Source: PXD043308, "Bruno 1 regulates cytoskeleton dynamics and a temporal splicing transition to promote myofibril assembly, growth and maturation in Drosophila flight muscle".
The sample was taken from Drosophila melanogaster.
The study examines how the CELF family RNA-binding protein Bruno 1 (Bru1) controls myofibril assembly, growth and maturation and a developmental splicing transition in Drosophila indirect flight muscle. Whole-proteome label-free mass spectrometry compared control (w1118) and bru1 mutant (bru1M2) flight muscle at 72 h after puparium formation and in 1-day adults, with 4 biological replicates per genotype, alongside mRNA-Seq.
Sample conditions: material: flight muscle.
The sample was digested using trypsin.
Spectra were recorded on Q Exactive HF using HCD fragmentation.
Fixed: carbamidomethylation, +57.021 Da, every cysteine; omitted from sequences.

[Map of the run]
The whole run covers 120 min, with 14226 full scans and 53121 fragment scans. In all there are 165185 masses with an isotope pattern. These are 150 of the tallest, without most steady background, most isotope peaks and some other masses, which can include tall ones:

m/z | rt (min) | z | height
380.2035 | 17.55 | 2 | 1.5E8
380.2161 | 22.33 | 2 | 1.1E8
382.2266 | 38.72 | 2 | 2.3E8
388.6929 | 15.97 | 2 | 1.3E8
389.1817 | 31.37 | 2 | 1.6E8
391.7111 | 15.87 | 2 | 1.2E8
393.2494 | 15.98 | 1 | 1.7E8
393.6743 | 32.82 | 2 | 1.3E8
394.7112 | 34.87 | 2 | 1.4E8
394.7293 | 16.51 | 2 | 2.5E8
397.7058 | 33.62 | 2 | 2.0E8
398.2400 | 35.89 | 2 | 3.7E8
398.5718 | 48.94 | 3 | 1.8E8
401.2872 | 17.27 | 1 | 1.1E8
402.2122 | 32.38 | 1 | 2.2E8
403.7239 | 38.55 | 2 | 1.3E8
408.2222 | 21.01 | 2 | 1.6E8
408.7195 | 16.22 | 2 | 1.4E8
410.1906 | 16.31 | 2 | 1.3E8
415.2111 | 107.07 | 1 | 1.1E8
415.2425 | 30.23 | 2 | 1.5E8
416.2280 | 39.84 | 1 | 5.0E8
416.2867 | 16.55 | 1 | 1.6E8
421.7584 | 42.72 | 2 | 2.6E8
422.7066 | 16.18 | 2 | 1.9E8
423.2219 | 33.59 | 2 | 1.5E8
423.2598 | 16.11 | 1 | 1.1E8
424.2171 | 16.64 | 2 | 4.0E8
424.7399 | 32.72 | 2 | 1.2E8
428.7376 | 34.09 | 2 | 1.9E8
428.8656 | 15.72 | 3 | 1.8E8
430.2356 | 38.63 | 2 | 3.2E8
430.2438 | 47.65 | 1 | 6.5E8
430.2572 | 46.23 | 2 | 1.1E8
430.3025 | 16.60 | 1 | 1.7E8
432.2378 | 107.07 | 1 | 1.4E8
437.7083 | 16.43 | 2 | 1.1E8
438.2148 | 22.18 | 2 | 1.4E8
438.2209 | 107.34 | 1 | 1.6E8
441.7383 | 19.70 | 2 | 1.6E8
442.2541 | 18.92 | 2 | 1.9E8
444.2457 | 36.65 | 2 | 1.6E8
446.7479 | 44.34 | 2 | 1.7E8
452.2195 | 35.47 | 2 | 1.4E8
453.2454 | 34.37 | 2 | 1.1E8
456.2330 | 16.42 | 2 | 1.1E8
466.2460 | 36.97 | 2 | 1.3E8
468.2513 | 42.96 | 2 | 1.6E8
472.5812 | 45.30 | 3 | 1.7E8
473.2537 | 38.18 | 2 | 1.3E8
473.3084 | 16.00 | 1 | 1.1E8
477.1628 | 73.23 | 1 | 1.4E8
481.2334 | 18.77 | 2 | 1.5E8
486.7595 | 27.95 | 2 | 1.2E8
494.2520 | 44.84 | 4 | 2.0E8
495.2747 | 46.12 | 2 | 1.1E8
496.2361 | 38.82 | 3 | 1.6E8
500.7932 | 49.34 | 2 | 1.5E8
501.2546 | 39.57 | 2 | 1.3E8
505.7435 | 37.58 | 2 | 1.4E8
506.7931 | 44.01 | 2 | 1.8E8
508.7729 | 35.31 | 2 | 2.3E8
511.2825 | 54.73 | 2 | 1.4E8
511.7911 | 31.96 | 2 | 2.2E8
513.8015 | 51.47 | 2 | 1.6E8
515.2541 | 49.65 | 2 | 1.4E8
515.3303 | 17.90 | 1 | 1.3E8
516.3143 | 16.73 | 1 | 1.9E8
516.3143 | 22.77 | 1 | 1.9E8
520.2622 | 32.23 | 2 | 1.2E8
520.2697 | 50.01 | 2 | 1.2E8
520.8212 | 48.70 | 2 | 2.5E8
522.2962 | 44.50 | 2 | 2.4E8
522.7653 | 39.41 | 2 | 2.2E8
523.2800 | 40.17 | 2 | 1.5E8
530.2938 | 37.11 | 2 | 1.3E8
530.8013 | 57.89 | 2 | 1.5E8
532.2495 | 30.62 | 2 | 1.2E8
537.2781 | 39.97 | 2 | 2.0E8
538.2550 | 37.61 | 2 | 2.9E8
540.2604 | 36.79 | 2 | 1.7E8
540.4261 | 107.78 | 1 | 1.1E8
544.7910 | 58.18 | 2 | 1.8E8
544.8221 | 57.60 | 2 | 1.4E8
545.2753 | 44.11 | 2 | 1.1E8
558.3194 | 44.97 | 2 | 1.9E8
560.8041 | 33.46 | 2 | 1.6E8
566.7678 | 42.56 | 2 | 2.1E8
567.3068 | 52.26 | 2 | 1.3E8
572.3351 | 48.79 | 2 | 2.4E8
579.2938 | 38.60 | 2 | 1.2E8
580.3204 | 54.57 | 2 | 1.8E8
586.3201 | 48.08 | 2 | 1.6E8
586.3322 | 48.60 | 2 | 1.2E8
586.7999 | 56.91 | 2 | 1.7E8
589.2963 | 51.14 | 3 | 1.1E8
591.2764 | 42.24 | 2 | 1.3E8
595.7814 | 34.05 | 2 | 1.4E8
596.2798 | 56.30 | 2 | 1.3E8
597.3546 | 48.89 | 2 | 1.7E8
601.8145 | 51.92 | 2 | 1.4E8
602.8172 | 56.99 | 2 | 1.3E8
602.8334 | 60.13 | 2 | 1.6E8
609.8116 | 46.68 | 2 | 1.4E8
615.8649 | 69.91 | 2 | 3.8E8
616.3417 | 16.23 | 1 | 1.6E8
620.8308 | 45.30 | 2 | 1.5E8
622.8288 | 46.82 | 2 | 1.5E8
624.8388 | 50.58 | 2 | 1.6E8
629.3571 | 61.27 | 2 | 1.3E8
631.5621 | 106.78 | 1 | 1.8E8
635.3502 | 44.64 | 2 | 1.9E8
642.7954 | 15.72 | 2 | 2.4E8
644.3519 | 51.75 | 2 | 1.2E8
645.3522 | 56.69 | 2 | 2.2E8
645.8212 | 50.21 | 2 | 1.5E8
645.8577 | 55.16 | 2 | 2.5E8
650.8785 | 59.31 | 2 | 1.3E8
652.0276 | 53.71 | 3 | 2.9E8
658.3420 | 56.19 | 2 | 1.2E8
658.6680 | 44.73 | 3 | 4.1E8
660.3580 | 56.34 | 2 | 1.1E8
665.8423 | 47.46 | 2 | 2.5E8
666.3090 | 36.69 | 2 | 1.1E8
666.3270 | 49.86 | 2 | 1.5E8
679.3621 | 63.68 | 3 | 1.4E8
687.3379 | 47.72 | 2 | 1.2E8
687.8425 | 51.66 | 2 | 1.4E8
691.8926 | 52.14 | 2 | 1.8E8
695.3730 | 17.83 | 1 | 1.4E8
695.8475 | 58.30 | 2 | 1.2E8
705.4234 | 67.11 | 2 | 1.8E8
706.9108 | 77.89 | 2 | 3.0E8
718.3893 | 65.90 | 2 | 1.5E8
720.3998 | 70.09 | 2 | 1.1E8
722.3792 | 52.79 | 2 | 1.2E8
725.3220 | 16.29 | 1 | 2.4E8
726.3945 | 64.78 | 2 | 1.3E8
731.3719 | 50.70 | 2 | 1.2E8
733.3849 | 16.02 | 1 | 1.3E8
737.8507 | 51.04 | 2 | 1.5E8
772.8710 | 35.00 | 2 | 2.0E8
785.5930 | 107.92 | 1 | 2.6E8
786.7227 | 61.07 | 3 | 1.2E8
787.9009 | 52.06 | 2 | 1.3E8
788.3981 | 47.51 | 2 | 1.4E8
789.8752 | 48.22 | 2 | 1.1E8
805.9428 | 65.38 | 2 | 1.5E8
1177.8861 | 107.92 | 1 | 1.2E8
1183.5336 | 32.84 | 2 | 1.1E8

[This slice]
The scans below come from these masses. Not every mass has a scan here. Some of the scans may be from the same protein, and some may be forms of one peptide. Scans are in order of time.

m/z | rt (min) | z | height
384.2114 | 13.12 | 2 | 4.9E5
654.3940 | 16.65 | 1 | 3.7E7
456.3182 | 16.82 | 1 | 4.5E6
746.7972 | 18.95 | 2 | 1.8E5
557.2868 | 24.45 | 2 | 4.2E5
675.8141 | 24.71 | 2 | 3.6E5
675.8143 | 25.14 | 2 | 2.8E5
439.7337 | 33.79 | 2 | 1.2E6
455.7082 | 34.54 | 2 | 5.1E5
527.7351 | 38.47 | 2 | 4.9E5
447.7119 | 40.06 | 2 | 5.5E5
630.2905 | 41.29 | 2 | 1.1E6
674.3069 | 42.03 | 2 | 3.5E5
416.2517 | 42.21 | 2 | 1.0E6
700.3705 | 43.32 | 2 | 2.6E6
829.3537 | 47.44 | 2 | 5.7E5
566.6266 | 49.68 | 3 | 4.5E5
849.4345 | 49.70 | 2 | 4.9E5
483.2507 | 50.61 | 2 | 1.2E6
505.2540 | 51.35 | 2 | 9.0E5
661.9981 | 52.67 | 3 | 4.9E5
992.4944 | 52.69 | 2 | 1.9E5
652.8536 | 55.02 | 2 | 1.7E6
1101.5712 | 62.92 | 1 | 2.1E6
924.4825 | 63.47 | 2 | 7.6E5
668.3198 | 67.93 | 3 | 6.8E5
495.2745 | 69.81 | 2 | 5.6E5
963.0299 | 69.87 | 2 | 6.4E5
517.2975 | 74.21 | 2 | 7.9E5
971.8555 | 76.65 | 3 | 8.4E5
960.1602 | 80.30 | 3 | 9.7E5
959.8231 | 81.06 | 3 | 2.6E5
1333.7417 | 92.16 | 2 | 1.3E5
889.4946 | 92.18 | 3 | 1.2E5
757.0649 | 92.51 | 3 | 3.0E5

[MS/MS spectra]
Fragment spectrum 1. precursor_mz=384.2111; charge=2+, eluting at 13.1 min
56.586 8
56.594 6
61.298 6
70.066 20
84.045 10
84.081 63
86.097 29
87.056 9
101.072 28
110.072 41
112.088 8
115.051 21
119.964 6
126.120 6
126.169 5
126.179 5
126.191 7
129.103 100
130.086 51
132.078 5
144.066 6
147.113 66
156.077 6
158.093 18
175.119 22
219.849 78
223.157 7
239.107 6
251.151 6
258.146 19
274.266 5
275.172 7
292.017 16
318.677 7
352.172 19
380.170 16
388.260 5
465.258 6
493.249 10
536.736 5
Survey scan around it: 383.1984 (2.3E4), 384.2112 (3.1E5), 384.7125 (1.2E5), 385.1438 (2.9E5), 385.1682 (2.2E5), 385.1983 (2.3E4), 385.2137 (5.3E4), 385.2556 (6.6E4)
Annotated peaks:
ion	m/z
immonium Q-NH3	84.045
immonium K-NH3	84.081
immonium L/I	86.097
a2	87.056
immonium Q	101.072
immonium H	110.072
b2	115.051
y1-H2O	129.103
y1-NH3	130.086
y1	147.113
y2-NH3	258.146
y2	275.172
y5-NH3++	318.677
a4	352.172
b4	380.170
y3	388.260
a5	465.258
b5	493.249
ID: GGQHIQK 98%

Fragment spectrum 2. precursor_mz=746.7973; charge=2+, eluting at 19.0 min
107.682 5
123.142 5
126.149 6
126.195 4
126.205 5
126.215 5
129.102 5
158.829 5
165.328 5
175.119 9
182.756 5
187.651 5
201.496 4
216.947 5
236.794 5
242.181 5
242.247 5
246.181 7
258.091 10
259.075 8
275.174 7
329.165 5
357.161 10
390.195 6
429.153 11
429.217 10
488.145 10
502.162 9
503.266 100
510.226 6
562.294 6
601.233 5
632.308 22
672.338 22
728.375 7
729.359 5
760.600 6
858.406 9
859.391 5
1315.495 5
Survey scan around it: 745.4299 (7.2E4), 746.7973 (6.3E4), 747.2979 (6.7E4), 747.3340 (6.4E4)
Annotated peaks:
ion	m/z
y1-H2O	129.102
b2-H2O	259.075
y2	275.174
y3	390.195
b4-H2O	488.145
y6	672.338
y8	858.406
ID: EM(ox)NDEGEGPQDQK 90%

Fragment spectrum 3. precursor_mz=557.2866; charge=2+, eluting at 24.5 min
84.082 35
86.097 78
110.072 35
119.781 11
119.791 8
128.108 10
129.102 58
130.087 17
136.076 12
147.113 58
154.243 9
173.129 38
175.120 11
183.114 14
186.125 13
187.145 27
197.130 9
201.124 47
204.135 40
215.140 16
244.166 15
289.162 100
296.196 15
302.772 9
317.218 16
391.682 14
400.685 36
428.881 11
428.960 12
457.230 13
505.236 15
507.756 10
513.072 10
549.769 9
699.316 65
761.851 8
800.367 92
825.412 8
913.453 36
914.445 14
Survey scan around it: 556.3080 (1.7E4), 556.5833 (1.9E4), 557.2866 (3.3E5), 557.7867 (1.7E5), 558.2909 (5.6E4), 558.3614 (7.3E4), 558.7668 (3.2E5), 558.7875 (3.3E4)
Annotated peaks:
ion	m/z
immonium L/I	86.097
immonium H	110.072
a2	173.129
y1	175.120
b2-H2O	183.114
TL-CO internal	187.145
TL-H2O internal	197.130
b2	201.124
TL internal	215.140
y2	289.162
b3-H2O	296.196
y7-H2O++	391.682
y7++	400.685
y8++	457.230
y9++	507.756
y6	699.316
y7	800.367
b8	825.412
y8	913.453
ID: VTLTDASHNR 65%; alternatively VTTLDASHNR 10%; alternatively anything else 25%
The peaks leave doubt about the order of one residue pair.

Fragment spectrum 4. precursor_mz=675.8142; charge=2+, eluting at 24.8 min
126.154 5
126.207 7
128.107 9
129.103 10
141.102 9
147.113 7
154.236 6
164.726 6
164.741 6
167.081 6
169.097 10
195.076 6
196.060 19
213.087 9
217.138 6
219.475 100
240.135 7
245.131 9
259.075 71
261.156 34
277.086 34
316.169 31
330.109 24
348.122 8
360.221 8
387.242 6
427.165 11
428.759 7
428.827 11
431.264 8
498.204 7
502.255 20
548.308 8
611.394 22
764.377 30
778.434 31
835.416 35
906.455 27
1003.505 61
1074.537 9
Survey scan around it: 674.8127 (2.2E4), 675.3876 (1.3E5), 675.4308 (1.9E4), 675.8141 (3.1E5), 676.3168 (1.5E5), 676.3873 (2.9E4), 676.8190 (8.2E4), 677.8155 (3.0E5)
Annotated peaks:
ion	m/z
y1-H2O	129.103
AP-CO internal	141.102
y1	147.113
AP internal	169.097
b2-CH4SO	213.087
APA internal	240.135
b2-H2O	259.075
b2	277.086
b3-H2O	330.109
b3	348.122
b4-H2O	427.165
b5-H2O	498.204
y10++	502.255
y5	548.308
y7	764.377
y8	835.416
y9	906.455
y10	1003.505
y11	1074.537
ID: EM(ox)APAATDTQTAK 99%

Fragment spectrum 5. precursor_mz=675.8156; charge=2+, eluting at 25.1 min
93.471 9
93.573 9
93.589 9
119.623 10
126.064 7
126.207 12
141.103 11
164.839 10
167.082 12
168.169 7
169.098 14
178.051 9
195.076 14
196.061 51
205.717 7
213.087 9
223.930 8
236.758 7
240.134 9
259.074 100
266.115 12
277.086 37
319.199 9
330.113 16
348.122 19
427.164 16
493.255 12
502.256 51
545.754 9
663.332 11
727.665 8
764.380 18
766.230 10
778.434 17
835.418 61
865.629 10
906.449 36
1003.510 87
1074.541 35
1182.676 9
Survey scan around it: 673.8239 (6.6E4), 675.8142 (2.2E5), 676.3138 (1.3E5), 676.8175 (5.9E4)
Same precursor as scan 4 and at about the same time. Recurring here: scan 4's b2, b3, y7, y8, y9, y10, y10++ and y11.
Annotated peaks:
ion	m/z
AP-CO internal	141.103
AP internal	169.098
b2-CH4SO	213.087
APA internal	240.134
b2-H2O	259.074
b2	277.086
y3	319.199
b3-H2O	330.113
b3	348.122
b4-H2O	427.164
y10-H2O++	493.255
y10++	502.256
y6	663.332
y7	764.380
y8	835.418
y9	906.449
y10	1003.510
y11	1074.541
ID: EM(ox)APAATDTQTAK 99%

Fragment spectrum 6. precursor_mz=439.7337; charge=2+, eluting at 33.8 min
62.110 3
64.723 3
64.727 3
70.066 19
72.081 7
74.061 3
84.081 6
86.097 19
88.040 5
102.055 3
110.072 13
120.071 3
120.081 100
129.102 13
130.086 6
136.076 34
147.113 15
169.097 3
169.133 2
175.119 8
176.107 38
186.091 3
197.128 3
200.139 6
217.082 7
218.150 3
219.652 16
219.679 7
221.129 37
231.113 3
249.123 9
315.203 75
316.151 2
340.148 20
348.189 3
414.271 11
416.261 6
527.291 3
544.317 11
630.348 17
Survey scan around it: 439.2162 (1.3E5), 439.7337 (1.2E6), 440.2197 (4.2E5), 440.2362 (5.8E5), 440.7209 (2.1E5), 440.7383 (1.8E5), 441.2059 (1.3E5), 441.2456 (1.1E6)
Annotated peaks:
ion	m/z
immonium P	70.066
immonium V	72.081
immonium T	74.061
immonium K-NH3	84.081
immonium E	102.055
immonium F	120.081
y1-H2O	129.102
y1-NH3	130.086
y1	147.113
PA internal	169.097
VP-CO internal	169.133
VP internal	197.128
y2-H2O	200.139
SE internal	217.082
y2	218.150
a2	221.129
b2-H2O	231.113
b2	249.123
y3	315.203
SEV internal	316.151
y4	414.271
y6	630.348
ID: FTSEVPAK 99%

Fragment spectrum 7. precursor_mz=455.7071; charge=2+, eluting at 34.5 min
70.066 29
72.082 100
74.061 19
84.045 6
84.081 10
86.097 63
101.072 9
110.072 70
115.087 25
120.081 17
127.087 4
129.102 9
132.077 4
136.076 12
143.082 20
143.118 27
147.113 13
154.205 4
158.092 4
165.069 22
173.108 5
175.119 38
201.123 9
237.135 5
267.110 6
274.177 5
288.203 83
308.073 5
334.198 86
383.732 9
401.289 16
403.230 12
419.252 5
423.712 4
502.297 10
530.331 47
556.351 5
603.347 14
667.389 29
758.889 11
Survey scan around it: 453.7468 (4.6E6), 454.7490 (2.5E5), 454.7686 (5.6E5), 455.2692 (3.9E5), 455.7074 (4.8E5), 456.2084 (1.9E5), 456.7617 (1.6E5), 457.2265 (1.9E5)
Annotated peaks:
ion	m/z
immonium V	72.082
immonium T	74.061
immonium L/I	86.097
y1-NH3	158.092
y1	175.119
y2	288.203
b2	308.073
y3	403.230
precursor-CH4SO++	423.712
y4	502.297
y5	603.347
ID: M(ox)CTVDLR 90%

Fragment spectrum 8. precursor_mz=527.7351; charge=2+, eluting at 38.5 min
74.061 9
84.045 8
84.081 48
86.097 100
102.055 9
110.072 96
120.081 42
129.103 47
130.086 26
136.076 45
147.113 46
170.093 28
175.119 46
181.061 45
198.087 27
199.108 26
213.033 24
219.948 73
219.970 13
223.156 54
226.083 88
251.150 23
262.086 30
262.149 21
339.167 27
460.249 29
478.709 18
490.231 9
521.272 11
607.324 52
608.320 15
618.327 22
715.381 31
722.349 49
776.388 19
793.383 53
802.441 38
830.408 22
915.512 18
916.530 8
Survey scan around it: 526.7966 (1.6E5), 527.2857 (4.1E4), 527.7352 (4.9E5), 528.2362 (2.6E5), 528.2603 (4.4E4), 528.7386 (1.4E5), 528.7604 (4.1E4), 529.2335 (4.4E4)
Annotated peaks:
ion	m/z
immonium E-H2O	84.045
immonium E	102.055
immonium F	120.081
y1	175.119
b2-CH4SO	198.087
b2	262.086
y4	460.249
y5	607.324
y6	722.349
y7	793.383
ID: NM(ox)ADFGVER 99%

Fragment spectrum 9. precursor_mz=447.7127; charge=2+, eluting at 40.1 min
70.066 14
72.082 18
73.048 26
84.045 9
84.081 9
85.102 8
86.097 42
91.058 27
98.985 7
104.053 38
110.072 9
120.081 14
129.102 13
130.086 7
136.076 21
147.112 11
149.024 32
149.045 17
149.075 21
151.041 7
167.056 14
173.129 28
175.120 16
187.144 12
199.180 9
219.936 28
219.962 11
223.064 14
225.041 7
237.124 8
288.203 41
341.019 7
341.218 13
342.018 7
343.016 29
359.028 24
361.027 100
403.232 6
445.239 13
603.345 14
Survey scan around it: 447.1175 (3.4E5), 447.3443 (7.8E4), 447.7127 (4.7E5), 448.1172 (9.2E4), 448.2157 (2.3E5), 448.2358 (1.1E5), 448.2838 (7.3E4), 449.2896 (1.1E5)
Against scan 7, this peptide measures about 15.99 Da lighter. Shared peaks include scan 7's y1, y2, y3 and y5.
Annotated peaks:
ion	m/z
immonium V	72.082
immonium L/I	86.097
immonium M	104.053
y1	175.120
y2	288.203
y3	403.232
y5	603.345
ID: MCTVDLR 98%

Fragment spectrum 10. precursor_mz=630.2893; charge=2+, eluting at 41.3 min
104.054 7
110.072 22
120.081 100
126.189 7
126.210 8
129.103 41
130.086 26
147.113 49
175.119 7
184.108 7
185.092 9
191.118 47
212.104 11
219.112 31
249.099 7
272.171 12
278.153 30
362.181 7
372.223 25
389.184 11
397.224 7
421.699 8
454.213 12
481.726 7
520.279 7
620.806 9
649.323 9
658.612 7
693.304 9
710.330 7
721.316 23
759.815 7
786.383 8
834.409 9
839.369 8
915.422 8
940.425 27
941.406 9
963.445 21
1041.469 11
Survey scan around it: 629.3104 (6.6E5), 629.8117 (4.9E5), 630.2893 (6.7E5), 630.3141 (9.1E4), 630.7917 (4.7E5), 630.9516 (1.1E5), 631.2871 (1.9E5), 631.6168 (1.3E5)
Annotated peaks:
ion	m/z
immonium F	120.081
y1-H2O	129.103
y1-NH3	130.086
y1	147.113
a2	191.118
b2	219.112
y3	454.213
y5-NH3	693.304
y5	710.330
y6	839.369
y7	940.425
y8	1041.469
ID: FATTEQQFCK 99%

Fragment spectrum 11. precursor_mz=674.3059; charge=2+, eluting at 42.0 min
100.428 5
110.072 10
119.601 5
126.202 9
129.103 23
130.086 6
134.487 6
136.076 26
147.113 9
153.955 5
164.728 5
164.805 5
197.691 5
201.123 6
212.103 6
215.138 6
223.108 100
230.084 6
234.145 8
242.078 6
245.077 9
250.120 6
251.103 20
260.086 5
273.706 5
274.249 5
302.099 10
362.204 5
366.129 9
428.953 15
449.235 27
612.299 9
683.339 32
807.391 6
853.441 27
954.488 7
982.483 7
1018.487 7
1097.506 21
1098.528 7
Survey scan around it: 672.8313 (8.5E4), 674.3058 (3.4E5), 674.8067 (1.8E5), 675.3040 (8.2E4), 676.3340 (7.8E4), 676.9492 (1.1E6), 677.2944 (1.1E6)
Annotated peaks:
ion	m/z
y1-H2O	129.103
y1-NH3	130.086
immonium Y	136.076
y1	147.113
a2	223.108
y2	234.145
DE internal	245.077
b2	251.103
DEG internal	302.099
y3	362.204
b3	366.129
y4	449.235
y5	612.299
y6	683.339
y8	853.441
y9	982.483
y10	1097.506
ID: SYDEGLAYSQSK 99%

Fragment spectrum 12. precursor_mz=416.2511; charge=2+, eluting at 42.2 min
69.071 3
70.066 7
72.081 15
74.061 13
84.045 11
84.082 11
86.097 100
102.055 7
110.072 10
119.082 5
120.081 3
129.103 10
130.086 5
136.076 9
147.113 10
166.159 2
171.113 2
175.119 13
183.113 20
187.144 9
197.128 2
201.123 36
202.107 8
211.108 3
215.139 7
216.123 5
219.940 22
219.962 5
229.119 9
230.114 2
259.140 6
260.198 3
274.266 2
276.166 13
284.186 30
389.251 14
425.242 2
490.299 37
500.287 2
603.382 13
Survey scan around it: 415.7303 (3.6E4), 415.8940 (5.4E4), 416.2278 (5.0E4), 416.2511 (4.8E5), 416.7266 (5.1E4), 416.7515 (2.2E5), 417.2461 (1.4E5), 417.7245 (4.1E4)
Annotated peaks:
ion	m/z
immonium V	72.081
immonium T	74.061
immonium E-H2O	84.045
immonium L/I	86.097
a1	102.055
y1	175.119
IT-CO internal	187.144
IT-H2O internal	197.128
a2	201.123
b2-H2O	211.108
IT internal	215.139
b2	229.119
y2-NH3	259.140
y2	276.166
y3	389.251
b4-H2O	425.242
y4	490.299
y5	603.382
ID: EVITLTR 99%

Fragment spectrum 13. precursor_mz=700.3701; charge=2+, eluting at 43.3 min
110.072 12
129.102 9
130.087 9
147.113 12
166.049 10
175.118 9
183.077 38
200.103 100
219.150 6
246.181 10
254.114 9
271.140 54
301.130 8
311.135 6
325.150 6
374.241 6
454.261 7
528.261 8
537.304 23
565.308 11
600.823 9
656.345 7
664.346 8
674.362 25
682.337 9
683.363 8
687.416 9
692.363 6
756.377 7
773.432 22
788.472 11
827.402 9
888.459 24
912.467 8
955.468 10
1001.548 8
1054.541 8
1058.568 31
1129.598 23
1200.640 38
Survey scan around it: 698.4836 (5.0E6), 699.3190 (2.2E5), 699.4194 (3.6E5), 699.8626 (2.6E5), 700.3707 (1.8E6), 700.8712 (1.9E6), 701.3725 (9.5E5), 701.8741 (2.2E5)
Annotated peaks:
ion	m/z
immonium H	110.072
y1-H2O	129.102
y1-NH3	130.087
y1	147.113
b2-NH3	183.077
b2	200.103
y2	246.181
b3-NH3	254.114
b3	271.140
HY internal	301.130
b4-NH3	325.150
y3	374.241
VHYQ internal	528.261
y4	537.304
y10++	565.308
y11++	600.823
y12-NH3++	656.345
y5	674.362
y6	773.432
y7	888.459
y8	1001.548
y9	1058.568
y10	1129.598
y11	1200.640
ID: AQAAGLDVHYQVK 99%

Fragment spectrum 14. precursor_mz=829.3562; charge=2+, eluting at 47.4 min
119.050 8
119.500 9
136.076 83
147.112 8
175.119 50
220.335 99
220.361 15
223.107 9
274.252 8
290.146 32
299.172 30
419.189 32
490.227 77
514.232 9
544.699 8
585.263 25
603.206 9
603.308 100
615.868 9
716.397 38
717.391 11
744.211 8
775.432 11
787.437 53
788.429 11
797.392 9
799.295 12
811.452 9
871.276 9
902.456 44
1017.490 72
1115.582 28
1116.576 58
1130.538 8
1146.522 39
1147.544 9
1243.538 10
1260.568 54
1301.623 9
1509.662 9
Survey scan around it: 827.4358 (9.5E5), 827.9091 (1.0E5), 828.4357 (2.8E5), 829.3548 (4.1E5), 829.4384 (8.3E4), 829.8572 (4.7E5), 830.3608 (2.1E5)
Annotated peaks:
ion	m/z
immonium Y	136.076
y1	175.119
a2	223.107
y2	290.146
y3	419.189
y4	490.227
y5	603.308
y6	716.397
y7	787.437
b7	871.276
y8	902.456
y9	1017.490
y10	1146.522
y11-NH3	1243.538
y11	1260.568
ID: YSM(ox)NEDDAILAEDR 99%

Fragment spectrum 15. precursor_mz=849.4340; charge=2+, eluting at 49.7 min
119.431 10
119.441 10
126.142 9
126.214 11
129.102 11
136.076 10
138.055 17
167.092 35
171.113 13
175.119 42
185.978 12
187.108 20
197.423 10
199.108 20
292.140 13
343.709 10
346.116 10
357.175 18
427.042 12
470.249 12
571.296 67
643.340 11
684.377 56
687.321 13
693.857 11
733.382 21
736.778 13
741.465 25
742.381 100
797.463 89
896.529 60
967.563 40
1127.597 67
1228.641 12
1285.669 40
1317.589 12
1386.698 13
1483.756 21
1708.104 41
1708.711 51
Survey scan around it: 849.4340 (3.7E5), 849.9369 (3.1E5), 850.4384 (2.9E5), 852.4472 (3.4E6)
Annotated peaks:
ion	m/z
AV internal	171.113
y1	175.119
a2	187.108
PT internal	199.108
PTGT internal	357.175
y4	470.249
y5	571.296
y12++	643.340
y6	684.377
y13++	693.857
y14-H2O++	733.382
y14++	742.381
y7	797.463
y8	896.529
y9	967.563
b11	1127.597
b12	1228.641
b13	1285.669
b14	1386.698
y14	1483.756
ID: DVPTGTCAVLITGTHR 99%

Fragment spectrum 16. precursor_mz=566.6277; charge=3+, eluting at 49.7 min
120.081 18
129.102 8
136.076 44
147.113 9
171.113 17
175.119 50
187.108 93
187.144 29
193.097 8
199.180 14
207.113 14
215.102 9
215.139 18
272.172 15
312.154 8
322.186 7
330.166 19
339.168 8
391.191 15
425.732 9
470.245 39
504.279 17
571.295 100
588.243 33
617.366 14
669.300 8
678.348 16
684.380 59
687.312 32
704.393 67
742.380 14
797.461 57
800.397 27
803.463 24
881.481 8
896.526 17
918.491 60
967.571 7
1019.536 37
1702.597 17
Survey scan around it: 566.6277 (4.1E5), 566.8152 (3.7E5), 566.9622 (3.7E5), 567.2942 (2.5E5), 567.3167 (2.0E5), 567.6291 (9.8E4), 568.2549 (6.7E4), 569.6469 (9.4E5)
Same neutral mass as scan 15, at another charge and at about the same time. Recurring here: scan 15's y1, y4, y5, y6, y7, y8, y9 and y14++.
Annotated peaks:
ion	m/z
AV internal	171.113
y1	175.119
a2	187.108
y3++	207.113
b2	215.102
b3	312.154
y4	470.245
y5	571.295
PTGTCA internal	588.243
y6	684.380
y14++	742.380
y7	797.461
y8	896.526
y9	967.571
ID: DVPTGTCAVLITGTHR 99%
Likely co-fragmented peptide: ITDVSLISER/2 at m/z 566.82, with b2 215.139, b3 330.166, y3 391.191, y4 504.279, y6 704.393, y7 803.463, y8 918.491, y9 1019.536

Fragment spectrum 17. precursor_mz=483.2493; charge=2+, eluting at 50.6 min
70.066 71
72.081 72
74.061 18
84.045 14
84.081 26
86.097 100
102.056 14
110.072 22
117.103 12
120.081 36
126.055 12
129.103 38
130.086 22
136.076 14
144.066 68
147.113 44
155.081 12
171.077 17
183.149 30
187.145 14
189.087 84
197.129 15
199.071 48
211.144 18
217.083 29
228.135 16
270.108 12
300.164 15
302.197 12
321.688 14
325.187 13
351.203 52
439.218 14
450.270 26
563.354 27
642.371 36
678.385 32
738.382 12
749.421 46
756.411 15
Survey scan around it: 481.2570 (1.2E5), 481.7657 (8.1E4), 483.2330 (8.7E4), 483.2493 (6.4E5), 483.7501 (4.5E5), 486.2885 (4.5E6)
Annotated peaks:
ion	m/z
immonium V	72.081
immonium T	74.061
immonium K-NH3	84.081
immonium L/I	86.097
immonium F	120.081
y1-H2O	129.103
y1-NH3	130.086
y1	147.113
a2	189.087
b2-H2O	199.071
b2	217.083
b3-H2O	270.108
y3	351.203
y4	450.270
y5	563.354
y6	678.385
y7	749.421
ID: DTADLVGFK 99%

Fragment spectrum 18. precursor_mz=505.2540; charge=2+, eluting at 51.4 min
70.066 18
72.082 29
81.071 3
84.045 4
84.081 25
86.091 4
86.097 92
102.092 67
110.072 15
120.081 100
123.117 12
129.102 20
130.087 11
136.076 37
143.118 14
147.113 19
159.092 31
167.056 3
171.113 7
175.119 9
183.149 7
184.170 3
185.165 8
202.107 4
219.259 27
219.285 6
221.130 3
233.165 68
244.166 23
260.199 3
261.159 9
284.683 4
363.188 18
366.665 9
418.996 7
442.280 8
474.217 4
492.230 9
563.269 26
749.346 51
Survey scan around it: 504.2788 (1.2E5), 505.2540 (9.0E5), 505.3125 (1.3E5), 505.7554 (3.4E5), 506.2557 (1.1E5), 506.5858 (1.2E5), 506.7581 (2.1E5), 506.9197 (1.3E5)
Annotated peaks:
ion	m/z
immonium E-H2O	84.045
immonium K-NH3	84.081
immonium L/I	86.097
immonium F	120.081
y1-H2O	129.102
y1-NH3	130.087
y1	147.113
immonium W	159.092
a2	233.165
b2	261.159
y3	363.188
y6-NH3++	366.665
y4-H2O	474.217
y4	492.230
y5	563.269
y6	749.346
ID: FLWAESEK 99%

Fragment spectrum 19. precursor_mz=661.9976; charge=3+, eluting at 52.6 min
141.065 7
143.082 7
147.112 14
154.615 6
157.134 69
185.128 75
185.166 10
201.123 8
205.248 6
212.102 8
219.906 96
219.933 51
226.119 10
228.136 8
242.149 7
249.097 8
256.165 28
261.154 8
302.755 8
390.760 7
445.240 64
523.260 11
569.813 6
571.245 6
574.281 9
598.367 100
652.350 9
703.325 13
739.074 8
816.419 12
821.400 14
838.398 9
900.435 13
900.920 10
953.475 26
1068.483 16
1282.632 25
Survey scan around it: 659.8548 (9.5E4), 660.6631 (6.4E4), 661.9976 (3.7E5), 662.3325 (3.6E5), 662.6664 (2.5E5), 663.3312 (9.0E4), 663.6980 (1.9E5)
Annotated peaks:
ion	m/z
AA internal	143.082
y1	147.112
a2	157.134
b2	185.128
b3	256.165
y2	261.154
y4	445.240
y5	574.281
y6	703.325
y7	816.419
y16++	900.435
y8	953.475
y9	1068.483
y11	1282.632
ID: LAAANNFTIDHLEEPSNK 99%

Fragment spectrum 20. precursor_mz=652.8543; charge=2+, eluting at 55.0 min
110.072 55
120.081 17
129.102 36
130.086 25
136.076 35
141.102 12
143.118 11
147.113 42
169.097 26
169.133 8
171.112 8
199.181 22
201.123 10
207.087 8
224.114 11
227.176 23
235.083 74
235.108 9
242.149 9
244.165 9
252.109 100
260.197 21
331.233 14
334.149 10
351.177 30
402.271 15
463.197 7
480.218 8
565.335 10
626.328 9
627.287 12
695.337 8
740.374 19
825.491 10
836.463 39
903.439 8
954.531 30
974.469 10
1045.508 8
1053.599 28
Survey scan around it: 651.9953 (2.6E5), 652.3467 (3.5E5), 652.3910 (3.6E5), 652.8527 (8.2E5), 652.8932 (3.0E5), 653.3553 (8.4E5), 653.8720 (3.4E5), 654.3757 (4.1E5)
Annotated peaks:
ion	m/z
immonium H	110.072
immonium F	120.081
y1-H2O	129.102
y1-NH3	130.086
immonium Y	136.076
y1	147.113
a2	224.114
b2-NH3	235.083
YA internal	235.108
b2	252.109
y2	260.197
y3	331.233
b3-NH3	334.149
b3	351.177
y4	402.271
b4-NH3	463.197
b4	480.218
y5	565.335
b5	627.287
b6	740.374
y7	825.491
b7	903.439
y8	954.531
b8	974.469
b9	1045.508
y9	1053.599
ID: NHVEFIYAALK 99%

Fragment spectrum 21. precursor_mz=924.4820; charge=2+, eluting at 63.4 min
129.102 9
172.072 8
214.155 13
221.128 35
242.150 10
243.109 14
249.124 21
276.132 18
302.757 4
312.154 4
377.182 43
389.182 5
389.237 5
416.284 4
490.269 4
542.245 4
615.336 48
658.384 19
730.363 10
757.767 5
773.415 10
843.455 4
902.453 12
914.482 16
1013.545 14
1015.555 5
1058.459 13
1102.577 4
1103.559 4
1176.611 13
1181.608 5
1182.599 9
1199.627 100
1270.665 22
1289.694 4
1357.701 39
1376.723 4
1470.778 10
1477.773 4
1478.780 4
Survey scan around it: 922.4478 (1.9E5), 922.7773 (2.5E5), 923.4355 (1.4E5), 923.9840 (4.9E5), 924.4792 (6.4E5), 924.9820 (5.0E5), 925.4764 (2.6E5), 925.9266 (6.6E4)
Annotated peaks:
ion	m/z
y1-H2O	129.102
b2	172.072
b3	243.109
y3	389.237
y5	615.336
y6	730.363
y7	843.455
y8	914.482
y9	1013.545
y10	1176.611
y11	1289.694
y12	1376.723
y13	1477.773
y13 13C	1478.780
ID: NGAQTSLYVALDPELEK 90%
Likely co-fragmented peptide: TFQISAPSLEDNGAGVLK/2 at m/z 923.98, with b2 249.124, b3 377.182, y4 416.284, y7 658.384, y8 773.415, y9 902.453, y11 1102.577, y12 1199.627, y13 1270.665, y14 1357.701, y15 1470.778

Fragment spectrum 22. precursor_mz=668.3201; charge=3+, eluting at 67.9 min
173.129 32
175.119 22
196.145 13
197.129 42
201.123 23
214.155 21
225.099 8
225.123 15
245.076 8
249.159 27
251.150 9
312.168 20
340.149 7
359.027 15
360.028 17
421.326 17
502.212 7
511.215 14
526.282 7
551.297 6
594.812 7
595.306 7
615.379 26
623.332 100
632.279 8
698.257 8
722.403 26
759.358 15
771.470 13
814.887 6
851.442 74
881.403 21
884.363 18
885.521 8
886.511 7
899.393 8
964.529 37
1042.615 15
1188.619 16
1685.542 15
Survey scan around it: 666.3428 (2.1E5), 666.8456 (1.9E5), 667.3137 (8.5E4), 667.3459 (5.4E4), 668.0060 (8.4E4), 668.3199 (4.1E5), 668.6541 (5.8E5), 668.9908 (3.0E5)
Annotated peaks:
ion	m/z
y1	175.119
VP internal	197.129
a2	214.155
SH internal	225.099
b2-NH3	225.123
DE internal	245.076
HI internal	251.150
y5++	312.168
b3-NH3	340.149
b9-H2O++	511.215
y4	526.282
y9++	551.297
y10++	594.812
y5	623.332
b11-H2O++	632.279
b6-H2O	698.257
y6	722.403
y14-H2O++	814.887
y7	851.442
y15++	881.403
b8-H2O	884.363
y8	964.529
y10	1188.619
ID: QLDEDDVSHIEVPFFGR 99%

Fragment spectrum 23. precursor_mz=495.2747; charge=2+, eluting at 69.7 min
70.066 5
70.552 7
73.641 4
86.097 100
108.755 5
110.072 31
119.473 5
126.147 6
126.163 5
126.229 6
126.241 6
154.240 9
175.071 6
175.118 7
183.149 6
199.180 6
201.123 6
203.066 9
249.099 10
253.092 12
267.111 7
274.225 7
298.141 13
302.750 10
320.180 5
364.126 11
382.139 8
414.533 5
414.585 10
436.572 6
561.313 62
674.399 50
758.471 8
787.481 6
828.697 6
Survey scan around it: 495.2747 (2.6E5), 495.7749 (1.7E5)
Annotated peaks:
ion	m/z
immonium L/I	86.097
a2	175.071
y1	175.118
SL internal	201.123
b2	203.066
b3-H2O	298.141
y4	561.313
y5	674.399
y6	787.481
ID: DSLLSWIR 98%

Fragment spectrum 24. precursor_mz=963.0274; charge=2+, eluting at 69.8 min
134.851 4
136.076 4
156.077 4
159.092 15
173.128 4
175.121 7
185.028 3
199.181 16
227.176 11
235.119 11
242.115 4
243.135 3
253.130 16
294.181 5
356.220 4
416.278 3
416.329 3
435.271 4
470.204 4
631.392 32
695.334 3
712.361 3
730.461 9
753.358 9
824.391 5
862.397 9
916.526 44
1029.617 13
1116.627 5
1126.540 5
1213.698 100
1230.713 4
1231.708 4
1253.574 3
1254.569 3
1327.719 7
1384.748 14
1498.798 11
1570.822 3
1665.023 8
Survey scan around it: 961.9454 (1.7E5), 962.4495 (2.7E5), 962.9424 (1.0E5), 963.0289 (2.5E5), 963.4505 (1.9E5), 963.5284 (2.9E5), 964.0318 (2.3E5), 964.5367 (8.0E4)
Annotated peaks:
ion	m/z
y1	175.121
a2	199.181
b2	227.176
LE internal	243.135
b3	356.220
y3	435.271
y5	631.392
b7-NH3	695.334
b7	712.361
y6	730.461
y8	916.526
y9	1029.617
y10	1116.627
y11	1213.698
y12	1327.719
y13	1384.748
y14	1498.798
ID: LLEANGNPSIGEVPVLFR 99%

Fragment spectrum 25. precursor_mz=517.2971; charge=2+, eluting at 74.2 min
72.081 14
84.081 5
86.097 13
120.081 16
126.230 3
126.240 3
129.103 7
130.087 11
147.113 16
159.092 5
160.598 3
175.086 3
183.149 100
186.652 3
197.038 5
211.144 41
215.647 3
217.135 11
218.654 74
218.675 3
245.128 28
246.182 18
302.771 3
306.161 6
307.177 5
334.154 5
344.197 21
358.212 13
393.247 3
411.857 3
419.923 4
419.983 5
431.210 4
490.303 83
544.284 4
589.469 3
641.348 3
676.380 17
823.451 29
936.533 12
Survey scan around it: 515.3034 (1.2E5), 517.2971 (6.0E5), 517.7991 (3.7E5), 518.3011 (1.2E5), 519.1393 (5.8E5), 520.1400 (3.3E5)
Annotated peaks:
ion	m/z
immonium V	72.081
immonium K-NH3	84.081
immonium L/I	86.097
immonium F	120.081
y1-H2O	129.103
y1-NH3	130.087
y1	147.113
immonium W	159.092
a2	183.149
b2	211.144
PF-CO internal	217.135
PF internal	245.128
y2	246.182
FW-CO internal	306.161
FW internal	334.154
PFV internal	344.197
b3	358.212
y3	393.247
FWP internal	431.210
y4	490.303
b4	544.284
b5	641.348
y5	676.380
y6	823.451
y7	936.533
ID: PLFWPFVK 99%

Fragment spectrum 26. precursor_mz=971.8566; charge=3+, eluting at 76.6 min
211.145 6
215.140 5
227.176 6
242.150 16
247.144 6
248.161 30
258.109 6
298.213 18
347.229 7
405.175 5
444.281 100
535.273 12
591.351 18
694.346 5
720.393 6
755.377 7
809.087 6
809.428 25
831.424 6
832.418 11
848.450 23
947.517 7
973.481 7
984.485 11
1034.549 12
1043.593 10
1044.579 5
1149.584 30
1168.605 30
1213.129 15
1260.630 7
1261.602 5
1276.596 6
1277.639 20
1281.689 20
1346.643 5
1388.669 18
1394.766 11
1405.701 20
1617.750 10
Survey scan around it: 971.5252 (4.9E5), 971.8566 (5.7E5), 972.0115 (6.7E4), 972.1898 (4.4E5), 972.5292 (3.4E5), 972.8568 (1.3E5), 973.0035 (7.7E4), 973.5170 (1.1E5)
Annotated peaks:
ion	m/z
LT internal	215.140
IL internal	227.176
IQ internal	242.150
y2	248.161
QE internal	258.109
b3	298.213
y3	347.229
QEF internal	405.175
y4	444.281
y5	591.351
y12-H2O++	694.346
y6	720.393
y7-NH3	831.424
y7	848.450
y8	947.517
y9	1034.549
y10	1149.584
b11	1168.605
y11	1277.639
b12	1281.689
y12-NH3	1388.669
b13	1394.766
y12	1405.701
ID: IAILTQGCDPVLLIQQDSVQEFPVTK selected as M+1 99%

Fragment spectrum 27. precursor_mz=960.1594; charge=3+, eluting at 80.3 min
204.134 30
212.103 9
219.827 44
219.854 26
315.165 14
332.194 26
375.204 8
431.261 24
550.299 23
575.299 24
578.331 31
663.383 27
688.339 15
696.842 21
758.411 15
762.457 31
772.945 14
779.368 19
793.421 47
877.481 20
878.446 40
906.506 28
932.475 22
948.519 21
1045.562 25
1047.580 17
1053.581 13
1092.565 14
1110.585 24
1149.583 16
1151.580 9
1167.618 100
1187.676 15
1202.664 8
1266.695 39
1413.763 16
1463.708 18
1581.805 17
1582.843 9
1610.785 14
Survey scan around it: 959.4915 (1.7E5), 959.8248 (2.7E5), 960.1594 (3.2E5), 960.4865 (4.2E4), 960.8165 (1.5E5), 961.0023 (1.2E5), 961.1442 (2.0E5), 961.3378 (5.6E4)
Annotated peaks:
ion	m/z
y2	204.134
y3-NH3	315.165
y3	332.194
QFV internal	375.204
y4	431.261
b5	550.299
b11++	575.299
y5	578.331
b6	663.383
b14++	696.842
b7	762.457
y7	793.421
b8	877.481
y8	906.506
y9	1053.581
b10	1092.565
y10	1110.585
b11	1149.583
y11	1167.618
y12	1266.695
y13	1413.763
b15	1463.708
y15-H2O	1581.805
b16	1610.785
ID: LAVHEIVDTNGAGDAFVGGFLSQFVQGK selected as M+2 99%

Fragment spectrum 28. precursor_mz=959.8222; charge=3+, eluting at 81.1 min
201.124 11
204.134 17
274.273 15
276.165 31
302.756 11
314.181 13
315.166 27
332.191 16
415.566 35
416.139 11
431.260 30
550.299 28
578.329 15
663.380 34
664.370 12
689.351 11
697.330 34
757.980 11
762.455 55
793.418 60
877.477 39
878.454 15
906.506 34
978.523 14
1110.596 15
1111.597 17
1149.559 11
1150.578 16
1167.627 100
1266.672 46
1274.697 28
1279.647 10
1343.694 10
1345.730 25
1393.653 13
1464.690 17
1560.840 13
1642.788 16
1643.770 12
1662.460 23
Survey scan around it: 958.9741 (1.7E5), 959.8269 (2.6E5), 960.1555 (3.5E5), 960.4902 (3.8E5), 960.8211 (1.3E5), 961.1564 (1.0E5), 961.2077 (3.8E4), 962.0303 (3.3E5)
Annotated peaks:
ion	m/z
LS internal	201.124
y2	204.134
y3-H2O	314.181
y3-NH3	315.166
y3	332.191
y4	431.260
b5	550.299
y5	578.329
b6	663.380
y6-NH3	689.351
b14++	697.330
b7	762.455
y7	793.418
b8	877.477
y8	906.506
b9	978.523
y10	1110.596
y10 13C	1111.597
b11	1150.578
y11	1167.627
y12	1266.672
b14	1393.653
b15	1464.690
ID: LAVHEIVDTN(deam)GAGDAFVGGFLSQFVQGK 95%

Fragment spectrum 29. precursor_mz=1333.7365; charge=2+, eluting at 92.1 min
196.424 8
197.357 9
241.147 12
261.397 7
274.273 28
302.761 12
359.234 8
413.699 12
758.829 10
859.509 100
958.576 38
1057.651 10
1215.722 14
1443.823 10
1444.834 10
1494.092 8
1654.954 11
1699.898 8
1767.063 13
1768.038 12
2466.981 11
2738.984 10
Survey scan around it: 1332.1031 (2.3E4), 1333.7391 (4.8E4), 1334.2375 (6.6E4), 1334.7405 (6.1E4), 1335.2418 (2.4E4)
Annotated peaks:
ion	m/z
y7	859.509
y8	958.576
y9	1057.651
y11	1215.722
y13	1443.823
y13 13C	1444.834
y16	1767.063
ID: EGILVGCGNPLLDISAVVPLNFLQK 90%

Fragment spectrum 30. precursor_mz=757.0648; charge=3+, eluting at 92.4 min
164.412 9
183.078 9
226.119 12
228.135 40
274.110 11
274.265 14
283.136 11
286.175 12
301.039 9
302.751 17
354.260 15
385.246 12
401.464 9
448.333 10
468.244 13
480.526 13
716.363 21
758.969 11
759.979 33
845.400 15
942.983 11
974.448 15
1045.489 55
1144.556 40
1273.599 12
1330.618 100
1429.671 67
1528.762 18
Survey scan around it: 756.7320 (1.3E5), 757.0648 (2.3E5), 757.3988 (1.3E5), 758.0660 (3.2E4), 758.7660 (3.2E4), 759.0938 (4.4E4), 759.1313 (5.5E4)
Annotated peaks: no ion series assigned
ID: unassigned

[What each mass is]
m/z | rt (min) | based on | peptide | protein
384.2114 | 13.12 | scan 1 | GGQHIQK | HnRNP-K
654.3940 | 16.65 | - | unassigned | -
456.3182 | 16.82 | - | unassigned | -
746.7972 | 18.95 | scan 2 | EM(ox)NDEGEGPQDQK | HnRNP-K
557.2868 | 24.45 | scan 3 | VTLTDASHNR (uncertain) | -
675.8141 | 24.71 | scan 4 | EM(ox)APAATDTQTAK | NADP-retinol dehydrogenase (Q7JUS1)
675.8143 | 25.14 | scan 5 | EM(ox)APAATDTQTAK | NADP-retinol dehydrogenase (Q7JUS1)
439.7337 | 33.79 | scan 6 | FTSEVPAK | ECSIT
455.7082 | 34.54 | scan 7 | M(ox)CTVDLR | ECSIT
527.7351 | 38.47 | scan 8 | NM(ox)ADFGVER | ECSIT
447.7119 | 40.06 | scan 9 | MCTVDLR | ECSIT
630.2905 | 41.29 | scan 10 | FATTEQQFCK | Protein FMC1 homolog (Q0IGZ9)
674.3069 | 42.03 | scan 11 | SYDEGLAYSQSK | a variant or close relative of NADP-retinol dehydrogenase (Q7JUS1)
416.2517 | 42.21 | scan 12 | EVITLTR | HnRNP-K
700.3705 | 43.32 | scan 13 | AQAAGLDVHYQVK | Adk2
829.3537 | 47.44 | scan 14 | YSM(ox)NEDDAILAEDR | Adk2
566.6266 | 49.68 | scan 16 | DVPTGTCAVLITGTHR | Adk2
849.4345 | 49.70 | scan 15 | DVPTGTCAVLITGTHR | Adk2
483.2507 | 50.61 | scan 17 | DTADLVGFK | Protein FMC1 homolog (Q0IGZ9)
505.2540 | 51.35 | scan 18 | FLWAESEK | a variant or close relative of NADP-retinol dehydrogenase (Q7JUS1)
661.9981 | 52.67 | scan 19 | LAAANNFTIDHLEEPSNK | Adk2
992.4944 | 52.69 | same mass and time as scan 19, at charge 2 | LAAANNFTIDHLEEPSNK | Adk2
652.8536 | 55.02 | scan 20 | NHVEFIYAALK | ECSIT
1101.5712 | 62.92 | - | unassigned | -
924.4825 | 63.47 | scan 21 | NGAQTSLYVALDPELEK | NADP-retinol dehydrogenase (Q7JUS1)
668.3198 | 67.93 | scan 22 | QLDEDDVSHIEVPFFGR | ECSIT
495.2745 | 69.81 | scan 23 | DSLLSWIR | ECSIT
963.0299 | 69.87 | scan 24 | LLEANGNPSIGEVPVLFR | ECSIT
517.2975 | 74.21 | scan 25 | PLFWPFVK | NADP-retinol dehydrogenase (Q7JUS1)
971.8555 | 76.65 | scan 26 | IAILTQGCDPVLLIQQDSVQEFPVTK selected as M+1 | Adk2
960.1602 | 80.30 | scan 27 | LAVHEIVDTNGAGDAFVGGFLSQFVQGK selected as M+2 | Adk2
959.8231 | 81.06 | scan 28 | LAVHEIVDTN(deam)GAGDAFVGGFLSQFVQGK | Adk2
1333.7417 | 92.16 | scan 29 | EGILVGCGNPLLDISAVVPLNFLQK | Adk2
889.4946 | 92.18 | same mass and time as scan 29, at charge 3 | EGILVGCGNPLLDISAVVPLNFLQK | Adk2
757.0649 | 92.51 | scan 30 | unassigned | -

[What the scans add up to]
- Scans 1, 2 and 12: 3 peptides of Bancal protein (HnRNP-K, Q7KHL0). These scans cover residues 4-16, 41-47 and 159-165 of its 508 residues.
- Scans 4, 5, 11, 18, 21 and 25: 5 peptides of NADP-retinol dehydrogenase (CG30491;CG30495, Q7JUS1) or of its close relatives.
- Scans 6, 7, 8, 9, 20, 22, 23 and 24: 7 peptides of Evolutionarily conserved signaling intermediate in Toll pathway, mitochondrial (ECSIT, Q9U6M0). These scans cover residues 85-104, 214-220, 297-313 and 348-381 of its 409 residues.
- Scans 10 and 17: 2 peptides of Protein FMC1 homolog (CG34117-RA, Q0IGZ9). These scans cover residues 45-54 and 93-101 of its 107 residues.
- Scans 13, 14, 15, 16, 19, 26, 27, 28 and 29: 7 peptides of Adenosine kinase (Adk2, Q86NZ5). These scans cover residues 10-48, 106-118, 120-135, 141-158 and 263-316 of its 348 residues.